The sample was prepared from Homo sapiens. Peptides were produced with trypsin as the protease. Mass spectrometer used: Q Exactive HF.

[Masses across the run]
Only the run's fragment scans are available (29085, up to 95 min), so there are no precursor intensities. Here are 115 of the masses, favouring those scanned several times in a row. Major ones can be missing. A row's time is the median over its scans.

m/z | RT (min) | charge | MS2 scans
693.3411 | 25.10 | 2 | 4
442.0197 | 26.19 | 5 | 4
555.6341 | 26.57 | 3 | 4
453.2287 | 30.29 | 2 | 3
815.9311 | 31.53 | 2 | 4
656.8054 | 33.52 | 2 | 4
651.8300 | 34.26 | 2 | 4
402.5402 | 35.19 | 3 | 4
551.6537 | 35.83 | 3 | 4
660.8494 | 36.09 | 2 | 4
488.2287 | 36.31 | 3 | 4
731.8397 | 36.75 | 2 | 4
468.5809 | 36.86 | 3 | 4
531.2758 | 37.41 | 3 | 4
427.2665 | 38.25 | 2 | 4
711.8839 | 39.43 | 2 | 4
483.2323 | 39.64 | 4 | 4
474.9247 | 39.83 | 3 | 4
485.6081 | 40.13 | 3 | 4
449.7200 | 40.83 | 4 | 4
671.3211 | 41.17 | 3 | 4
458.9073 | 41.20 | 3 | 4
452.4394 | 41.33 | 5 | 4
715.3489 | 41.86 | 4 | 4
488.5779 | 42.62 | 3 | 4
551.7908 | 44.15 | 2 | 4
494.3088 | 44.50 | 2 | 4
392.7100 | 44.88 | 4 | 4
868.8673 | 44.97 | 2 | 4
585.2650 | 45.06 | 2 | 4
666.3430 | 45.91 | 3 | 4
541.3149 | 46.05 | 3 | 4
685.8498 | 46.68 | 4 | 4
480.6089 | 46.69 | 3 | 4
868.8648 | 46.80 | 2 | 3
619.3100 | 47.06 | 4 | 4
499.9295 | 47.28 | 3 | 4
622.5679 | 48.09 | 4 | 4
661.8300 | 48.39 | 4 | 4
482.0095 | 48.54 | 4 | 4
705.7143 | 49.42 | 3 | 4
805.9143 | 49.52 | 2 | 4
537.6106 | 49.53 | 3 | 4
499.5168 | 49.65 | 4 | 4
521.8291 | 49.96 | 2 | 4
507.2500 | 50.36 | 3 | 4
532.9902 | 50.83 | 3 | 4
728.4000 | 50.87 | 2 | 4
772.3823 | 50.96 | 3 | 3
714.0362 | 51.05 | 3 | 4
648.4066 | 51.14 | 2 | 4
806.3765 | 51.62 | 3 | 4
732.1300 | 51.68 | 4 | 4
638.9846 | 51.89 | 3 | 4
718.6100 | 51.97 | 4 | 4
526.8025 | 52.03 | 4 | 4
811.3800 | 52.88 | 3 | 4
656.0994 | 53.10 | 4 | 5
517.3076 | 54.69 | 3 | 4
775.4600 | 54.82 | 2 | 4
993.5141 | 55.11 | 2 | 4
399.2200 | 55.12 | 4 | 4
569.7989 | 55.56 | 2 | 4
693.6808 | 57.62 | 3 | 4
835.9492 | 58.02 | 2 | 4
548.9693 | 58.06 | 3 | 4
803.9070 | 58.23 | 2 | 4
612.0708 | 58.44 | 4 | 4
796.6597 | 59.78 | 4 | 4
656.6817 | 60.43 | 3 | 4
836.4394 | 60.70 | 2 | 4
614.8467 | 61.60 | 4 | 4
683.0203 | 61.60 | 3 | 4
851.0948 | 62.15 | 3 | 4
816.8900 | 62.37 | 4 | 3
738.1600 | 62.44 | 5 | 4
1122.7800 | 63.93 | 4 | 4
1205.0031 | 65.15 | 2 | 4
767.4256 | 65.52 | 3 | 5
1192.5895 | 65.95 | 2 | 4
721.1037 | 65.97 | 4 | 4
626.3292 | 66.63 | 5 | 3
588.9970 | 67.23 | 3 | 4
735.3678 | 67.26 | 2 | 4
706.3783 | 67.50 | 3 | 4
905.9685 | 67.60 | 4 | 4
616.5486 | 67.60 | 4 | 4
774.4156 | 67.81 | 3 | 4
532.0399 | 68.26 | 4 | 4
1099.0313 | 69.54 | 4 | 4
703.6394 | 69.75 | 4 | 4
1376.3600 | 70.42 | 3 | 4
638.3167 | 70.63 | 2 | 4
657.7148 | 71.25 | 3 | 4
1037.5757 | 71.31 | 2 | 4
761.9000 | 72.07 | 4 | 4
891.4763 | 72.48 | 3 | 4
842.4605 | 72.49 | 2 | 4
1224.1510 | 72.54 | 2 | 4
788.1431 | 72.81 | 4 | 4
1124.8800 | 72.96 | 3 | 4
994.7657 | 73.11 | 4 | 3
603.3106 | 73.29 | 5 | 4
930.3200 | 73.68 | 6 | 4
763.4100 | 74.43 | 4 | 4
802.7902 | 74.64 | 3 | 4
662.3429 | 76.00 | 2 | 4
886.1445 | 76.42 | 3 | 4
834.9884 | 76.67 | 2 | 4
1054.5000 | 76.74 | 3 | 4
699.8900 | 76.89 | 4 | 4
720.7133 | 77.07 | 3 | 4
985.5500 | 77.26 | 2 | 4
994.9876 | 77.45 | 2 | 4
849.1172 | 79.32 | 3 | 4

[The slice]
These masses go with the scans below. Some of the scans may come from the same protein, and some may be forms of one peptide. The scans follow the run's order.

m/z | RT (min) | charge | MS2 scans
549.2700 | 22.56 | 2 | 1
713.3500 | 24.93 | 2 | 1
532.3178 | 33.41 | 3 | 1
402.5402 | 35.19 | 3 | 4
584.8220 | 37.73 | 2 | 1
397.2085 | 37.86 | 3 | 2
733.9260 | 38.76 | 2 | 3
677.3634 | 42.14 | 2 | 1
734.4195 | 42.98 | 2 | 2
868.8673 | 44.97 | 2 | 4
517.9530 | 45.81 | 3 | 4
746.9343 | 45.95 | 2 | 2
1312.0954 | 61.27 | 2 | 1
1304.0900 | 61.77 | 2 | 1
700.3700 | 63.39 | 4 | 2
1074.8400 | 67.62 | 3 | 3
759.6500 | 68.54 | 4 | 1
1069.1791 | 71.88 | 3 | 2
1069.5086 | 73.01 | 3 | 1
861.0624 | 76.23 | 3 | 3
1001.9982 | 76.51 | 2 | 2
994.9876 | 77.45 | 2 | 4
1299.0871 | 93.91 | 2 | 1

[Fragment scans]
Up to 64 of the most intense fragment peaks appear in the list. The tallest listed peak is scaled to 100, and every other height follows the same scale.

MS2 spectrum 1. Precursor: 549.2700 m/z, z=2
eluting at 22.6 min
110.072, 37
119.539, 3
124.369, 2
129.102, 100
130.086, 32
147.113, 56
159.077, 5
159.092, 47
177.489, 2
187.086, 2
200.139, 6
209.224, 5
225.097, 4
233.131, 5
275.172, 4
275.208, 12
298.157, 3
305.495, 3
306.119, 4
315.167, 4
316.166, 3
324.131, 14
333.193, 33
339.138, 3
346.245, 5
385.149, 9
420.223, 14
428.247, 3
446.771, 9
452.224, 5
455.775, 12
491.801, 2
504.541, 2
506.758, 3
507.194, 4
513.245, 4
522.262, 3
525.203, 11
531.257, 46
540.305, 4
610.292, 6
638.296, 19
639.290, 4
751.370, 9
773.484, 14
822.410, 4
Assigned peaks: -
Likeliest peptide: no peptide assigned
Several fragments fit a peptide of similar m/z: DAHSNLLAKK/2 at m/z 548.81, with y1 147.113, y2 275.208, b3 324.131, y3 346.245, b5 525.203, b7 751.370, y7 773.484, b8 822.410

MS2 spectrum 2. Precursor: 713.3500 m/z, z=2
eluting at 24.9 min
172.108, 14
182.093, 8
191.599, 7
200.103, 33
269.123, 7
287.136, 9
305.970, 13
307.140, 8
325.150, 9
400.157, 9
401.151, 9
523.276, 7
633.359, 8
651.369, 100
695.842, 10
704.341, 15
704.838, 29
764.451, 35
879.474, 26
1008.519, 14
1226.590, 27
Assigned peaks:
651.369: y6
764.451: y7 +I
879.474: y8 +D
1008.519: y9 +E
1226.590: y11 +SM
200.103: b2 +QA
287.136: b3 +S
182.093: b2-H2O
269.123: b3-H2O
400.157: b4-H2O
401.151: b4-NH3
172.108: a2
704.341: prec-H2O²⁺
704.838: prec-NH3²⁺
Likeliest peptide: QASMEDIPGRGHK (99%)
From: Latexin (LXN, Q9BS40)

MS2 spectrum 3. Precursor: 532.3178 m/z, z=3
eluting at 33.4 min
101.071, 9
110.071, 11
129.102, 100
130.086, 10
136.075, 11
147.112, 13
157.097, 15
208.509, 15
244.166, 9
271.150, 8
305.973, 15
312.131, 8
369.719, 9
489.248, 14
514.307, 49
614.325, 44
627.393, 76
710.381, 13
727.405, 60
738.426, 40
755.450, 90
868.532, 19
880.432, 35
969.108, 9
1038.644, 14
Assigned peaks:
147.112: y1 +K
244.166: y2 +P
514.307: y4 +NR
627.393: y5 +L
755.450: y6 +Q
868.532: y7 +I
1038.644: y9 +GL
614.325: b6
727.405: b7 +L
129.102: y1-H2O
130.086: y1-NH3
738.426: y6-NH3
369.719: y6-NH3²⁺
710.381: b7-NH3
157.097: VG internal
271.150: NR internal
101.071: imm Q
Likeliest peptide: KNNTVGLIQLNRPK (99%)
From: Enoyl-CoA hydratase, mitochondrial (ECHS1, P30084)

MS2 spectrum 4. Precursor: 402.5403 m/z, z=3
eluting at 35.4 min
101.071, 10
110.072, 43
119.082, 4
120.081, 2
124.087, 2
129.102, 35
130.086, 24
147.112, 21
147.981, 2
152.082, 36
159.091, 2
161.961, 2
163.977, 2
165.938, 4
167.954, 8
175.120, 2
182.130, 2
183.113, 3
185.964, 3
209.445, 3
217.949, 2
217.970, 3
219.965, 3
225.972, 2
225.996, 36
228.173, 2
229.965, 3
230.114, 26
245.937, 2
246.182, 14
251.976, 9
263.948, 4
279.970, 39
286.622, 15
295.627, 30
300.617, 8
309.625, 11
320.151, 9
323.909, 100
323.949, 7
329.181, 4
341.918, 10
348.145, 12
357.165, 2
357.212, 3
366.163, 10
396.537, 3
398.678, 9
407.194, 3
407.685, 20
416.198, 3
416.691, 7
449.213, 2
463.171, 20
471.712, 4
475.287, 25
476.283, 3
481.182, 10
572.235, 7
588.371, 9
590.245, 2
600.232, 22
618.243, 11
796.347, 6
Assigned peaks:
147.112: y1 +K
246.182: y2 +V
475.287: y4 +TQ
588.371: y5 +L
481.182: b3 +(ac)-HWD
618.243: b4 +H
309.625: b4²⁺
416.691: b6²⁺ +LT
129.102: y1-H2O
130.086: y1-NH3
228.173: y2-H2O
357.212: y3-NH3
348.145: b2-H2O
463.171: b3-H2O
600.232: b4-H2O
300.617: b4-H2O²⁺
357.165: b5-H2O²⁺
407.685: b6-H2O²⁺
471.712: b7-H2O²⁺
152.082: a1
590.245: a4
396.537: prec-H2O³⁺
230.114: TQ internal
329.181: TQV internal
101.071: imm Q
110.072: imm H
159.091: imm W
Likeliest peptide: (ac)-HWDHLTQVK (80%)
From: Enoyl-CoA hydratase, mitochondrial (ECHS1, P30084), if the peptide is right

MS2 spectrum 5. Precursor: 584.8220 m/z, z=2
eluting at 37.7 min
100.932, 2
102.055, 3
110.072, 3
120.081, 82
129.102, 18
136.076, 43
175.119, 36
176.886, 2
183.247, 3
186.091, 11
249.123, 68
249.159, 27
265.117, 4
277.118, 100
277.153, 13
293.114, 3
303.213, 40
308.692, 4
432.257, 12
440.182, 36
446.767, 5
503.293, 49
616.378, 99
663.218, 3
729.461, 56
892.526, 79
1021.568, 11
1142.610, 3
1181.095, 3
Assigned peaks:
175.119: y1 +R
303.213: y2 +K
432.257: y3 +E
503.293: y4 +A
616.378: y5 +I
308.692: y5²⁺
729.461: y6 +I
892.526: y7 +Y
446.767: y7²⁺
1021.568: y8 +E
277.118: b2 +FE
440.182: b3 +Y
249.123: a2
249.159: YI-CO internal
265.117: EY-CO internal
277.153: YI internal
293.114: EY internal
102.055: imm E
120.081: imm F
136.076: imm Y
Likeliest peptide: FEYIIAEKR (99%)
From: Enoyl-CoA hydratase, mitochondrial (ECHS1, P30084)

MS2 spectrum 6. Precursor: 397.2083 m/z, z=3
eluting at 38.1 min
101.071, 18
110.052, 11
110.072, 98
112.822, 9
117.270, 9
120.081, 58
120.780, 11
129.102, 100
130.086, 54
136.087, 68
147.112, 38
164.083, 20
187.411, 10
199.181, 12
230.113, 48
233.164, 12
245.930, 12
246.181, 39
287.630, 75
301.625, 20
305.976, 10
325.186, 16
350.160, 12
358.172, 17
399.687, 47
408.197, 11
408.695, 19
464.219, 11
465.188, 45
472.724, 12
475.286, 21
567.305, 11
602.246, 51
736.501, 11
Assigned peaks:
147.112: y1 +K
246.181: y2 +V
475.286: y4 +TQ
164.083: b1 +(+26)-H
350.160: b2 +W
465.188: b3 +D
602.246: b4 +H
301.625: b4²⁺
358.172: b5²⁺ +L
408.695: b6²⁺ +T
472.724: b7²⁺ +Q
129.102: y1-H2O
130.086: y1-NH3
399.687: b6-H2O²⁺
136.087: a1
230.113: TQ internal
101.071: imm Q
110.072: imm H
Likeliest peptide: (+26)-HWDHLTQVK (85%)
From: Enoyl-CoA hydratase, mitochondrial (ECHS1, P30084)

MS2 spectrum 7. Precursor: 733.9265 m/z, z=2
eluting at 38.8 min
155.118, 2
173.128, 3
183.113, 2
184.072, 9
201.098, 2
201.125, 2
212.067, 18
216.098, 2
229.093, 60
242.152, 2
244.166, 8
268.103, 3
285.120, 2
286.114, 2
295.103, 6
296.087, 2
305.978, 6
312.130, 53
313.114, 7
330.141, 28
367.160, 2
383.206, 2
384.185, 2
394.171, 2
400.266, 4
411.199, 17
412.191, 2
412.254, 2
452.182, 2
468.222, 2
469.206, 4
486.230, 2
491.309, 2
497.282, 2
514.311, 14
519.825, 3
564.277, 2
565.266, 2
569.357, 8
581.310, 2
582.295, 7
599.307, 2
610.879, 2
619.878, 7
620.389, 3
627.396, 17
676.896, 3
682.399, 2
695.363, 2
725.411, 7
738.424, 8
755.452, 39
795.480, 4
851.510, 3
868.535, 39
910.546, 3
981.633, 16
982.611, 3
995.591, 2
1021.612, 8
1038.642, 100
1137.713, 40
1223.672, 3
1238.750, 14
Compared with scan 3, this peptide measures about 128.09 Da lighter. The peaks in common include that scan's y2, y4, y5, y6, y7 and y9. Moved by the same mass: that scan's b6 to 486.230 (b5 here), b7 to 599.307 (b6 here).
Assigned peaks:
244.166: y2 +PK
400.266: y3 +R
514.311: y4 +N
627.396: y5 +L
755.452: y6 +Q
868.535: y7 +I
981.633: y8 +L
491.309: y8²⁺
1038.642: y9 +G
519.825: y9²⁺
1137.713: y10 +V
569.357: y10²⁺
1238.750: y11 +T
619.878: y11²⁺
676.896: y12²⁺ +N
229.093: b2 +NN
330.141: b3 +T
486.230: b5 +VG
599.307: b6 +L
1223.672: b11
497.282: y4-NH3
738.424: y6-NH3
851.510: y7-NH3
1021.612: y9-NH3
610.879: y11-H2O²⁺
212.067: b2-NH3
312.130: b3-H2O
313.114: b3-NH3
411.199: b4-H2O
468.222: b5-H2O
469.206: b5-NH3
581.310: b6-H2O
582.295: b6-NH3
695.363: b7-NH3
201.098: a2
725.411: prec-NH3²⁺
173.128: TV-CO internal
183.113: TV-H2O internal
201.125: TV internal
216.098: NT internal
242.152: IQ internal
412.254: GLIQ internal
Likeliest peptide: NNTVGLIQLNRPK (99%)
From: Enoyl-CoA hydratase, mitochondrial (ECHS1, P30084)

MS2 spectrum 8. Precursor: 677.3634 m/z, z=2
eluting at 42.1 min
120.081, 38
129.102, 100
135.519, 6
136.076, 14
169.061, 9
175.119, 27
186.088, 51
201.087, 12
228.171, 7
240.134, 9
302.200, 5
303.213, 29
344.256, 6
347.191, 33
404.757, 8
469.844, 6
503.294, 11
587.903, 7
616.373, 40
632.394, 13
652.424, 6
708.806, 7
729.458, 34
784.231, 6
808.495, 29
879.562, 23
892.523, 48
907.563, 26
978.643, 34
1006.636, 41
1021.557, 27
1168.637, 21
Compared with scan 5, the neutral mass is about 185.08 Da heavier. Recurring here: scan 5's y1, y2, y4, y5, y6, y7 and y8.
Assigned peaks:
175.119: y1 +R
303.213: y2 +K
503.294: y4 +AE
616.373: y5 +I
729.458: y6 +I
892.523: y7 +Y
1021.557: y8 +E
1168.637: y9 +F
186.088: b2 +AN
169.061: b2-NH3
201.087: AE internal
120.081: imm F
136.076: imm Y
Likeliest peptide: ANFEYIIAEKR (99%)
From: Enoyl-CoA hydratase, mitochondrial (ECHS1, P30084)

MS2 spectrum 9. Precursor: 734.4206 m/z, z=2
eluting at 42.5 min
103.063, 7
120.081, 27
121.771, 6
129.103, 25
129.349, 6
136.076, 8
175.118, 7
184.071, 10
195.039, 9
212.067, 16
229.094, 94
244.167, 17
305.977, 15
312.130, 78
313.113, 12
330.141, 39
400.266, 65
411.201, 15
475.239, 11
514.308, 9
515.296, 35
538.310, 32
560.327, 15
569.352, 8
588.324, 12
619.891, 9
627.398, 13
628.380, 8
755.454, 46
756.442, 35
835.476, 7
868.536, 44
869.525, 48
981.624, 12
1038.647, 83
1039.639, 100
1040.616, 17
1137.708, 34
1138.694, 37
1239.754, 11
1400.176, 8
Assigned peaks:
244.167: y2 +PK
400.266: y3 +R
514.308: y4 +N
627.398: y5 +L
755.454: y6 +Q
868.536: y7 +I
981.624: y8 +L
1038.647: y9 +G
1137.708: y10 +V
569.352: y10²⁺
619.891: y11²⁺ +T
229.094: b2 +NN
330.141: b3 +T
129.103: y1-H2O
212.067: b2-NH3
312.130: b3-H2O
313.113: b3-NH3
411.201: b4-H2O
Likeliest peptide: NNTVGLIQLNRPK picked at isotope +1 (75%); or NNTVGLIQLN(deam)RPK (10%)
The 1 Da shift has two readings: isotope or deamidation.
From: Enoyl-CoA hydratase, mitochondrial (ECHS1, P30084)

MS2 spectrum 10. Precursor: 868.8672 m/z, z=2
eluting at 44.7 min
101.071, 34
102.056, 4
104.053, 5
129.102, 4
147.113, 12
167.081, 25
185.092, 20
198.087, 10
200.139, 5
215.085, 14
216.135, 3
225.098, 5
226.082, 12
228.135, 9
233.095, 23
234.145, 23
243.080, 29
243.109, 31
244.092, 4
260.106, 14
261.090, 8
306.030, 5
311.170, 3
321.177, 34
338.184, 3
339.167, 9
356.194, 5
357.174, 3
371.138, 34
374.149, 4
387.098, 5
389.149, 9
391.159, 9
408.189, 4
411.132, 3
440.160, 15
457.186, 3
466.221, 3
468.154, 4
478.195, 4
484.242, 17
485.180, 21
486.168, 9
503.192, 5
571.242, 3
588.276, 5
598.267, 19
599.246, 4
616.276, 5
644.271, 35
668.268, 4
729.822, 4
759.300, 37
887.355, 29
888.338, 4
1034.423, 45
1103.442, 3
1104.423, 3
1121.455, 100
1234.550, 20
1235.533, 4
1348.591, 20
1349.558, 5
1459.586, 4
Assigned peaks:
147.113: y1 +K
234.145: y2 +S
321.177: y3 +S
484.242: y4 +Y
644.271: y5 +C(cam)
759.300: y6 +D
887.355: y7 +Q
1034.423: y8 +F
1121.455: y9 +S
1234.550: y10 +L
1348.591: y11 +N
261.090: b2 +EM
389.149: b3 +Q
503.192: b4 +N
616.276: b5 +L
129.102: y1-H2O
216.135: y2-H2O
1103.442: y9-H2O
1104.423: y9-NH3
729.822: y12-H2O²⁺
243.080: b2-H2O
371.138: b3-H2O
485.180: b4-H2O
486.168: b4-NH3
598.267: b5-H2O
599.246: b5-NH3
102.056: a1
233.095: a2
200.139: NL-CO internal
228.135: NL internal
243.109: QN internal
244.092: QD internal
260.106: MQ internal
356.194: QNL internal
374.149: MQN internal
391.159: FQD internal
411.132: C(cam)YS internal
478.195: SFQD internal
101.071: imm Q
104.053: imm M
Likeliest peptide: EMQNLSFQDC(cam)YSSK (99%)
From: Enoyl-CoA hydratase, mitochondrial (ECHS1, P30084)

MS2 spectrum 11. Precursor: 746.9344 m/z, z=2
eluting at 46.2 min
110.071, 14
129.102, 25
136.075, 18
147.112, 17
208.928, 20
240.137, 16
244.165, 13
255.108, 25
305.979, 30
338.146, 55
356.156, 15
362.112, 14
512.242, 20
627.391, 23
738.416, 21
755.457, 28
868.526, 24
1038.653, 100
Against scan 7, this peptide measures about 26.02 Da heavier. Shared peaks include that scan's y2, y5, y6, y7 and y9. Shifted by that mass: that scan's b2 to 255.108, b3 to 356.156, b5 to 512.242.
Assigned peaks:
147.112: y1 +K
244.165: y2 +P
627.391: y5 +LNR
755.457: y6 +Q
868.526: y7 +I
1038.653: y9 +GL
255.108: b2 +(+26)-NN
356.156: b3 +T
512.242: b5 +VG
738.416: b7 +LI
129.102: y1-H2O
338.146: b3-H2O
Likeliest peptide: (+26)-NNTVGLIQLNRPK (90%)
From: Enoyl-CoA hydratase, mitochondrial (ECHS1, P30084)

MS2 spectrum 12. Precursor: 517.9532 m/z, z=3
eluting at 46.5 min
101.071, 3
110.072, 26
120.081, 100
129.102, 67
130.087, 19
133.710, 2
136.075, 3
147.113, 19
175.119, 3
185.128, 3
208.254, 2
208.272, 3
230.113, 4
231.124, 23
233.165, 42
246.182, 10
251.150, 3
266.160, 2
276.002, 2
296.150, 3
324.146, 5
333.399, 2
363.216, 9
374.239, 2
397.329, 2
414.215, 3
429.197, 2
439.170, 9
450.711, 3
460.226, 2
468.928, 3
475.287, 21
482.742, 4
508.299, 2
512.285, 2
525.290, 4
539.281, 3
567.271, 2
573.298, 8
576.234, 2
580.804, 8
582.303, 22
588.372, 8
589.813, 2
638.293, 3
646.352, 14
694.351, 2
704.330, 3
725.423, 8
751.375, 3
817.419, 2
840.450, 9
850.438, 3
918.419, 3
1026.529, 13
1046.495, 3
Relative to scan 6, this peptide measures about 362.23 Da heavier. Recurring here: scan 6's y1, y2 and y4. Shifted by that mass, divided by the ion's charge: scan 6's b4²⁺ to 482.742 (b7²⁺ here), b5²⁺ to 539.281 (b8²⁺ here), b6²⁺ to 589.813 (b9²⁺ here).
Assigned peaks:
147.113: y1 +K
246.182: y2 +V
374.239: y3 +Q
475.287: y4 +T
588.372: y5 +L
725.423: y6 +H
363.216: y6²⁺
840.450: y7 +D
1026.529: y8 +W
582.303: y9²⁺ +H
646.352: y10²⁺ +K
468.928: y11³⁺ +L
414.215: b6²⁺
482.742: b7²⁺ +H
539.281: b8²⁺ +L
589.813: b9²⁺ +T
129.102: y1-H2O
130.087: y1-NH3
573.298: y9-H2O²⁺
508.299: b4-H2O
580.804: b9-H2O²⁺
233.165: a2
512.285: prec-NH3³⁺
230.113: TQ internal
251.150: HL internal
266.160: KH internal
296.150: HW-CO internal
324.146: HW internal
439.170: HWD internal
567.271: KHWD internal
576.234: HWDH internal
101.071: imm Q
110.072: imm H
120.081: imm F
Likeliest peptide: FLKHWDHLTQVK (99%)
From: Enoyl-CoA hydratase, mitochondrial (ECHS1, P30084)

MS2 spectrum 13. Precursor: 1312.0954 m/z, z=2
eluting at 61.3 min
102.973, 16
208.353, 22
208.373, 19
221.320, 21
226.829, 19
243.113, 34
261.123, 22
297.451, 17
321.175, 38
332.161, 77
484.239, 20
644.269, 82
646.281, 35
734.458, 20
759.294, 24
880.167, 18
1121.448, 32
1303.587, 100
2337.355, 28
Assigned peaks:
321.175: y3 +SSK
484.239: y4 +Y
644.269: y5 +C(cam)
759.294: y6 +D
1121.448: y9 +SFQ
261.123: b2 +(ac)-AF
332.161: b3 +A
646.281: b7
243.113: b2-H2O
1303.587: prec-NH3²⁺
Likeliest peptide: (ac)-AFAAGADIKEMQNLSFQDC(cam)YSSK (35%)
From: Enoyl-CoA hydratase, mitochondrial (ECHS1, P30084), if the peptide is right

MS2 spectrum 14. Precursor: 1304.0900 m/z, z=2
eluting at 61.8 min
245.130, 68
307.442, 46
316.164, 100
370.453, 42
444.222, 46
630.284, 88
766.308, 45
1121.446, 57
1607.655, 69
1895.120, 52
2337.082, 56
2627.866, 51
Assigned peaks:
1121.446: y9
1607.655: y13
245.130: b2 +(+26)-AF
316.164: b3 +A
444.222: b5 +AG
630.284: b7 +AD
Likeliest peptide: (+26)-AFAAGADIKEMQNLSFQDC(cam)YSSK (40%)
From: Enoyl-CoA hydratase, mitochondrial (ECHS1, P30084), if the peptide is right

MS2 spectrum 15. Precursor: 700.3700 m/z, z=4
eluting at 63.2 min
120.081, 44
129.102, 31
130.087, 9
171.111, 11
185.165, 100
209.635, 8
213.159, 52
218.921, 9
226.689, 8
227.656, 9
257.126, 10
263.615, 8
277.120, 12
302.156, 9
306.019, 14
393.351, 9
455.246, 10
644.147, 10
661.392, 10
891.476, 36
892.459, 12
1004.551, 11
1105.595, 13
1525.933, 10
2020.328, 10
Assigned peaks:
661.392: y6
891.476: y8 +TE
1004.551: y9 +L
1105.595: y10 +T
213.159: b2 +IV
129.102: y1-H2O
130.087: y1-NH3
185.165: a2
171.111: VA internal
257.126: NAA internal
120.081: imm F
Likeliest peptide: IVVAMAKESVNAAFEMTLTEGSKLEK picked at isotope +2 (55%); or IVVAMAKESVN(deam)AAFEMTLTEGSKLEK picked at isotope +1 (5%)
The 1 Da shift has two readings: isotope or deamidation.
From: Enoyl-CoA hydratase, mitochondrial (ECHS1, P30084), if the peptide is right

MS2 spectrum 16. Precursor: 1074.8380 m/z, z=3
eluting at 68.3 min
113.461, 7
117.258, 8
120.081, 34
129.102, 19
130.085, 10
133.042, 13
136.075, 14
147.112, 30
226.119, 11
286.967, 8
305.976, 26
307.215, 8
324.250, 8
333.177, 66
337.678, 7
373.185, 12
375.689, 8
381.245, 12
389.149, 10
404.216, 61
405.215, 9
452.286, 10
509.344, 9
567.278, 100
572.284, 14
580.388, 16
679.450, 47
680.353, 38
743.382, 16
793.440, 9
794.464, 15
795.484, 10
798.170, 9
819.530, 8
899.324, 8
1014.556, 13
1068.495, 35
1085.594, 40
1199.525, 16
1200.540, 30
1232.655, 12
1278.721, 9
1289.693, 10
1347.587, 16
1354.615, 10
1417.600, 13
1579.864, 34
Assigned peaks:
147.112: y1 +K
333.177: y3 +GE
404.216: y4 +A
567.278: y5 +Y
680.353: y6 +I
793.440: y7 +I
1068.495: y9 +C(cam)D
1199.525: y10 +M
1417.600: y12 +AM(ox)
509.344: b5
580.388: b6 +A
679.450: b7 +V
794.464: b8 +N(deam)
1014.556: b10 +GY
1085.594: b11 +A
1232.655: b12 +F
1289.693: b13 +G
129.102: y1-H2O
130.085: y1-NH3
307.215: b3-H2O
381.245: PVIA internal
389.149: C(cam)DI internal
452.286: PVIAA internal
120.081: imm F
133.042: imm C(cam)
136.075: imm Y
Likeliest peptide: KPVIAAVN(deam)GYAFGGGC(cam)ELAM(ox)MC(cam)DIIYAGEK (95%)
From: Enoyl-CoA hydratase, mitochondrial (ECHS1, P30084)

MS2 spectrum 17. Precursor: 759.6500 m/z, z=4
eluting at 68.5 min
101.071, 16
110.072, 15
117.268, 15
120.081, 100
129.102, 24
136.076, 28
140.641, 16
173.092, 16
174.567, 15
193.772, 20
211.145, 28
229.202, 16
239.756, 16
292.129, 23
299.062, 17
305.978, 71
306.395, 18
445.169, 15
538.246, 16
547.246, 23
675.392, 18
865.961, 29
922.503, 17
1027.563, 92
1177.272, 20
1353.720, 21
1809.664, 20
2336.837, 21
Assigned peaks:
675.392: y6
865.961: y15²⁺
922.503: y16²⁺ +I
1027.563: y18²⁺ +PL
129.102: y1-H2O
445.169: b4-H2O
173.092: a2
211.145: PL internal
292.129: YQ internal
101.071: imm Q
120.081: imm F
136.076: imm Y
Likeliest peptide: EADFYQVQPLIEALQEKEVELSKAEK picked at isotope +1 (60%)
From: BTB/POZ domain-containing protein KCTD21 (KCTD21, Q4G0X4), if the peptide is right

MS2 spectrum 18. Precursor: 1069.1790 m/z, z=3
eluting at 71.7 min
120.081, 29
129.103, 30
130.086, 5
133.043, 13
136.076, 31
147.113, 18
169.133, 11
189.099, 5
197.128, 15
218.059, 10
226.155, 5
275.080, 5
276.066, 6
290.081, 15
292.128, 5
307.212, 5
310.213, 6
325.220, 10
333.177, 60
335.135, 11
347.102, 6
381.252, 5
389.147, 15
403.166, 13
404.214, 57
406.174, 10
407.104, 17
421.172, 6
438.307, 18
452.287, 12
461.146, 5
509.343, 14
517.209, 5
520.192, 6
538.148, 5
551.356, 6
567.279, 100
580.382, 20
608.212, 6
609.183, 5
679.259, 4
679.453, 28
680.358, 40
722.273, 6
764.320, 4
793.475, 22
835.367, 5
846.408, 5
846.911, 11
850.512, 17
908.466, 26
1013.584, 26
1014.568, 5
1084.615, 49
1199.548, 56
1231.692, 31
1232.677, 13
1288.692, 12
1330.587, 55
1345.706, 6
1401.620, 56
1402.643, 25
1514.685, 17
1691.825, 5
Compared with scan 16, this peptide measures about 16.98 Da lighter. The peaks in common include scan 16's b6, b7, y1, y3, y4, y5, y6 and y10.
Assigned peaks:
147.113: y1 +K
333.177: y3 +GE
404.214: y4 +A
567.279: y5 +Y
680.358: y6 +I
908.466: y8 +DI
1199.548: y10 +MC(cam)
1330.587: y11 +M
1401.620: y12 +A
1514.685: y13 +L
226.155: b2 +KP
325.220: b3 +V
438.307: b4 +I
509.343: b5 +A
580.382: b6 +A
679.453: b7 +V
850.512: b9 +NG
1013.584: b10 +Y
1084.615: b11 +A
1231.692: b12 +F
1288.692: b13 +G
1345.706: b14 +G
1691.825: b17 +GC(cam)E
846.408: b17²⁺
129.103: y1-H2O
130.086: y1-NH3
307.212: b3-H2O
169.133: PV-CO internal
197.128: PV internal
218.059: GC(cam) internal
275.080: GGC(cam) internal
276.066: C(cam)D internal
290.081: C(cam)E internal
292.128: GYA internal
310.213: PVI internal
335.135: NGY internal
347.102: GC(cam)E internal
381.252: PVIA internal
389.147: C(cam)DI internal
403.166: C(cam)EL internal
406.174: NGYA internal
407.104: MC(cam)D internal
421.172: YAGE internal
452.287: PVIAA internal
520.192: MC(cam)DI internal
538.148: MMC(cam)D internal
551.356: PVIAAV internal
120.081: imm F
133.043: imm C(cam)
136.076: imm Y
Likeliest peptide: KPVIAAVNGYAFGGGC(cam)ELAMMC(cam)DIIYAGEK (99%)
From: Enoyl-CoA hydratase, mitochondrial (ECHS1, P30084)

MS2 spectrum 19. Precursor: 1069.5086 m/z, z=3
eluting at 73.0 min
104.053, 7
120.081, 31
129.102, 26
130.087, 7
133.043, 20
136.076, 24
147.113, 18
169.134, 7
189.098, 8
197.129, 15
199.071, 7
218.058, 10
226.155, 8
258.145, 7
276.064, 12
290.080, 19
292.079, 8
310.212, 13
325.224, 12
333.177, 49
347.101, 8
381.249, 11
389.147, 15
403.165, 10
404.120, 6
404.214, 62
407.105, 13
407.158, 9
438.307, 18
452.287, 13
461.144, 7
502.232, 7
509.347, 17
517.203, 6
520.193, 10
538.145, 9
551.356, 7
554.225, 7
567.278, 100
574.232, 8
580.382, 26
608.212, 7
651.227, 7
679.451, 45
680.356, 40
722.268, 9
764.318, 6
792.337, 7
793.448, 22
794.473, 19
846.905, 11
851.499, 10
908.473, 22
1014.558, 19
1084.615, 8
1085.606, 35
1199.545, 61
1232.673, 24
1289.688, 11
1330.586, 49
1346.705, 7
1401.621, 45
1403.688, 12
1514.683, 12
Relative to scan 18, the neutral mass is about 0.99 Da heavier. The peaks in common include scan 18's y3, y4, y5, y6, y8, y10, y11 and y12. Moved by the same mass: that scan's b9 to 851.499, b10 to 1014.558, b11 to 1085.606, b12 to 1232.673, b13 to 1289.688.
Assigned peaks:
147.113: y1 +K
333.177: y3 +GE
404.214: y4 +A
567.278: y5 +Y
680.356: y6 +I
793.448: y7 +I
908.473: y8 +D
1199.545: y10 +MC(cam)
1330.586: y11 +M
1401.621: y12 +A
226.155: b2 +KP
325.224: b3 +V
438.307: b4 +I
509.347: b5 +A
580.382: b6 +A
679.451: b7 +V
794.473: b8 +N(deam)
851.499: b9 +G
1014.558: b10 +Y
1085.606: b11 +A
1232.673: b12 +F
1289.688: b13 +G
1346.705: b14 +G
846.905: b17²⁺ +GC(cam)E
129.102: y1-H2O
130.087: y1-NH3
258.145: y2-H2O
169.134: PV-CO internal
197.129: PV internal
218.058: GC(cam) internal
276.064: C(cam)D internal
290.080: C(cam)E internal
292.079: MC(cam) internal
310.212: PVI internal
347.101: GC(cam)E internal
381.249: PVIA internal
389.147: C(cam)DI internal
403.165: C(cam)EL internal
404.120: GGC(cam)E internal
407.105: MC(cam)D internal
407.158: N(deam)GYA internal
452.287: PVIAA internal
502.232: C(cam)DII internal
520.193: MC(cam)DI internal
538.145: MMC(cam)D internal
551.356: PVIAAV internal
104.053: imm M
120.081: imm F
133.043: imm C(cam)
136.076: imm Y
Likeliest peptide: KPVIAAVN(deam)GYAFGGGC(cam)ELAMMC(cam)DIIYAGEK (99%)
From: Enoyl-CoA hydratase, mitochondrial (ECHS1, P30084)

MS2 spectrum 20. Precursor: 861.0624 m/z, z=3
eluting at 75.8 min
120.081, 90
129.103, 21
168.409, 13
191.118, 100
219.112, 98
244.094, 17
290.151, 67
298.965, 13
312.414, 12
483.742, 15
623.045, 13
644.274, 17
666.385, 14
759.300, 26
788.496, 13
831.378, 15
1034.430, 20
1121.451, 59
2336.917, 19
Compared with scan 10, this peptide measures about 844.45 Da heavier. Recurring here: that scan's y5, y6, y8 and y9.
Assigned peaks:
644.274: y5
759.300: y6 +D
1034.430: y8 +FQ
1121.451: y9 +S
219.112: b2 +AF
290.151: b3 +A
129.103: y1-H2O
191.118: a2
244.094: QD internal
120.081: imm F
Likeliest peptide: AFAAGADIKEMQNLSFQDC(cam)YSSK (90%)
From: Enoyl-CoA hydratase, mitochondrial (ECHS1, P30084)

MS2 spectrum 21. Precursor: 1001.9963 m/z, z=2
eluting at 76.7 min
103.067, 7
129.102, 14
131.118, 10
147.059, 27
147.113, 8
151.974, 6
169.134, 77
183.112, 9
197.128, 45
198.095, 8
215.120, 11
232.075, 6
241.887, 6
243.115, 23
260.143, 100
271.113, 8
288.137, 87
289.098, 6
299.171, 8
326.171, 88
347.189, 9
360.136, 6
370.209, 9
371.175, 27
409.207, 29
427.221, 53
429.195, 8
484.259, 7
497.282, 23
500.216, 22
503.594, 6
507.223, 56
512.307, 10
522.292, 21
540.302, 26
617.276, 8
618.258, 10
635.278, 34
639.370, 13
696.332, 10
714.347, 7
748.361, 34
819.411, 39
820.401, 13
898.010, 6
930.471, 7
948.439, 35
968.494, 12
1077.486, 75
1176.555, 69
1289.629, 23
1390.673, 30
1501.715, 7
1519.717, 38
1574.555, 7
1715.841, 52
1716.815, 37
Assigned peaks:
147.113: y1 +K
347.189: y3 +AE
507.223: y4 +C(cam)
635.278: y5 +Q
748.361: y6 +I
819.411: y7 +A
948.439: y8 +E
1077.486: y9 +E
1176.555: y10 +V
1289.629: y11 +L
1390.673: y12 +T
1519.717: y13 +E
1715.841: y15 +PV
288.137: b2 +IC(pam)
484.259: b4 +PV
714.347: b6 +ET
129.102: y1-H2O
617.276: y5-H2O
618.258: y5-NH3
1501.715: y13-H2O
696.332: b6-H2O
260.143: a2
169.134: PV-CO internal
197.128: PV internal
232.075: C(cam)A internal
289.098: QC(cam) internal
326.171: PVE internal
371.175: C(pam)PV internal
429.195: VEEA internal
500.216: C(pam)PVE internal
540.302: PVETL internal
639.370: PVETLV internal
Likeliest peptide: IC(pam)PVETLVEEAIQC(cam)AEK (75%)
From: Enoyl-CoA hydratase, mitochondrial (ECHS1, P30084), if the peptide is right

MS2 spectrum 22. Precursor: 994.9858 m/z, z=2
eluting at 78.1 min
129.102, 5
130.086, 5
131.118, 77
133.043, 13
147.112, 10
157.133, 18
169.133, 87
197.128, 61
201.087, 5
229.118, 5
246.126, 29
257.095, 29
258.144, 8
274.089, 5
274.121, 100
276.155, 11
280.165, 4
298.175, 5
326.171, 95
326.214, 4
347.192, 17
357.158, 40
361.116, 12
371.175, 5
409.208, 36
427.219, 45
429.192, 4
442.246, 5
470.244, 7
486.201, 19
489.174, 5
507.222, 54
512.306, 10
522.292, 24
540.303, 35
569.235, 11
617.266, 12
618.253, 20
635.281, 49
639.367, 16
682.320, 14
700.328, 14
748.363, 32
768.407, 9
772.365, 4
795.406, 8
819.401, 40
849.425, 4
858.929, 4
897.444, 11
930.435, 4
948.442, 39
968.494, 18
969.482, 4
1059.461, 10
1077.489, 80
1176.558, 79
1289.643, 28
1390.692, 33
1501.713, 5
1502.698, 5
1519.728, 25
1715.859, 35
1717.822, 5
Assigned peaks:
147.112: y1 +K
276.155: y2 +E
347.192: y3 +A
507.222: y4 +C(cam)
635.281: y5 +Q
748.363: y6 +I
819.401: y7 +A
948.442: y8 +E
1077.489: y9 +E
1176.558: y10 +V
1289.643: y11 +L
1390.692: y12 +T
1519.728: y13 +E
1715.859: y15 +PV
274.121: b2 +IC(cam)
371.175: b3 +P
470.244: b4 +V
700.328: b6 +ET
129.102: y1-H2O
130.086: y1-NH3
258.144: y2-H2O
617.266: y5-H2O
618.253: y5-NH3
930.435: y8-H2O
1501.713: y13-H2O
1502.698: y13-NH3
849.425: y15-H2O²⁺
682.320: b6-H2O
795.406: b7-H2O
246.126: a2
442.246: a4
169.133: PV-CO internal
197.128: PV internal
201.087: EA internal
229.118: VE internal
326.171: PVE internal
357.158: C(cam)PV internal
361.116: C(cam)AE internal
427.219: PVET internal
486.201: C(cam)PVE internal
489.174: QC(cam)AE internal
540.303: PVETL internal
639.367: PVETLV internal
133.043: imm C(cam)
Likeliest peptide: IC(cam)PVETLVEEAIQC(cam)AEK (99%)
From: Enoyl-CoA hydratase, mitochondrial (ECHS1, P30084)

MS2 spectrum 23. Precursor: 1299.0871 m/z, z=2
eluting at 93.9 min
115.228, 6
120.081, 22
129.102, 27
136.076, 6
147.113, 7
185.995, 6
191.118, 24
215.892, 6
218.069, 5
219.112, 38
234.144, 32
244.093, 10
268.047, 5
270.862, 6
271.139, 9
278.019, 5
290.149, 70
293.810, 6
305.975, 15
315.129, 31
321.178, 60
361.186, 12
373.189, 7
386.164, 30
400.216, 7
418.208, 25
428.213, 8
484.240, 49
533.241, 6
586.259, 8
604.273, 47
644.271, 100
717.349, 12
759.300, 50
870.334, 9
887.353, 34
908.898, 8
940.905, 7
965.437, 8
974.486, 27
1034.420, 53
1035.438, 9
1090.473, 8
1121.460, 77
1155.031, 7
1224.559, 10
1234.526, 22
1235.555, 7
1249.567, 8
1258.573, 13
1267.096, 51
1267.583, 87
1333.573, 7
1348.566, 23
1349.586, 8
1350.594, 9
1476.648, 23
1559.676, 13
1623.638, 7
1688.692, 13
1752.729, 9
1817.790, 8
Relative to scan 20, the neutral mass is about 15.99 Da heavier. Recurring here: scan 20's b2, b3, y5, y6, y8 and y9.
Assigned peaks:
147.113: y1 +K
234.144: y2 +S
321.178: y3 +S
484.240: y4 +Y
644.271: y5 +C(cam)
759.300: y6 +D
887.353: y7 +Q
1034.420: y8 +F
1121.460: y9 +S
1234.526: y10 +L
1348.566: y11 +N
1476.648: y12 +Q
1752.729: y14 +EM(ox)
940.905: y15²⁺ +K
1090.473: y18²⁺ +ADI
219.112: b2 +AF
290.149: b3 +A
361.186: b4 +A
418.208: b5 +G
604.273: b7 +AD
717.349: b8 +I
974.486: b10 +KE
1249.567: b12 +M(ox)Q
129.102: y1-H2O
870.334: y7-NH3
1559.676: y13-CH4SO
586.259: b7-H2O
191.118: a2
244.093: QD internal
271.139: AAGA internal
315.129: AGAD internal
533.241: KEM(ox)Q internal
120.081: imm F
136.076: imm Y
Likeliest peptide: AFAAGADIKEM(ox)QNLSFQDC(cam)YSSK (99%)
From: Enoyl-CoA hydratase, mitochondrial (ECHS1, P30084)

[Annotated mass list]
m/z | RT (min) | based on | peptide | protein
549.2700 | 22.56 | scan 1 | unknown | -
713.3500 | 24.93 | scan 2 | QASMEDIPGRGHK | LXN
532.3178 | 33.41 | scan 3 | KNNTVGLIQLNRPK | ECHS1
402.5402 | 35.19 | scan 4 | (ac)-HWDHLTQVK (uncertain) | ECHS1, if the peptide is right
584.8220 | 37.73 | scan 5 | FEYIIAEKR | ECHS1
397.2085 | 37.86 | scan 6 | (+26)-HWDHLTQVK | ECHS1
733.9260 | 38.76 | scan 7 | NNTVGLIQLNRPK | ECHS1
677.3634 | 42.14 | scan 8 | ANFEYIIAEKR | ECHS1
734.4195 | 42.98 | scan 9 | NNTVGLIQLNRPK picked at isotope +1 (uncertain) | ECHS1
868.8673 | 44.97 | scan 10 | EMQNLSFQDC(cam)YSSK | ECHS1
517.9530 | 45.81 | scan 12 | FLKHWDHLTQVK | ECHS1
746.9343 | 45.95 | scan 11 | (+26)-NNTVGLIQLNRPK | ECHS1
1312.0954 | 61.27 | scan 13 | (ac)-AFAAGADIKEMQNLSFQDC(cam)YSSK (only a guess) | ECHS1, if the peptide is right
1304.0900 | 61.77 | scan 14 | (+26)-AFAAGADIKEMQNLSFQDC(cam)YSSK (only a guess) | ECHS1, if the peptide is right
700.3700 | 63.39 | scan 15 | IVVAMAKESVNAAFEMTLTEGSKLEK picked at isotope +2 (uncertain) | ECHS1, if the peptide is right
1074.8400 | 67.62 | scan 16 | KPVIAAVN(deam)GYAFGGGC(cam)ELAM(ox)MC(cam)DIIYAGEK | ECHS1
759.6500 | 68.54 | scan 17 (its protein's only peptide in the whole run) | EADFYQVQPLIEALQEKEVELSKAEK picked at isotope +1 (uncertain) | KCTD21, if the peptide is right (rests on one peptide)
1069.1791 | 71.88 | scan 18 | KPVIAAVNGYAFGGGC(cam)ELAMMC(cam)DIIYAGEK | ECHS1
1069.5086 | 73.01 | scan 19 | KPVIAAVN(deam)GYAFGGGC(cam)ELAMMC(cam)DIIYAGEK | ECHS1
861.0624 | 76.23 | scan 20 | AFAAGADIKEMQNLSFQDC(cam)YSSK | ECHS1
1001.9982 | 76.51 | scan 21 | IC(pam)PVETLVEEAIQC(cam)AEK (uncertain) | ECHS1, if the peptide is right
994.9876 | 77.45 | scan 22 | IC(cam)PVETLVEEAIQC(cam)AEK | ECHS1
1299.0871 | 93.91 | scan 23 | AFAAGADIKEM(ox)QNLSFQDC(cam)YSSK | ECHS1

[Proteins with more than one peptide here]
- Scans 3, 5, 6, 7, 8, 9, 10, 11, 12, 16, 18, 19, 20, 22 and 23: 10 peptides of Enoyl-CoA hydratase, mitochondrial (ECHS1, P30084). These scans cover residues 31-41, 43-56, 93-157 and 212-228 of its 290 residues. Scans 4, 13, 14, 15 and 21 may belong here too.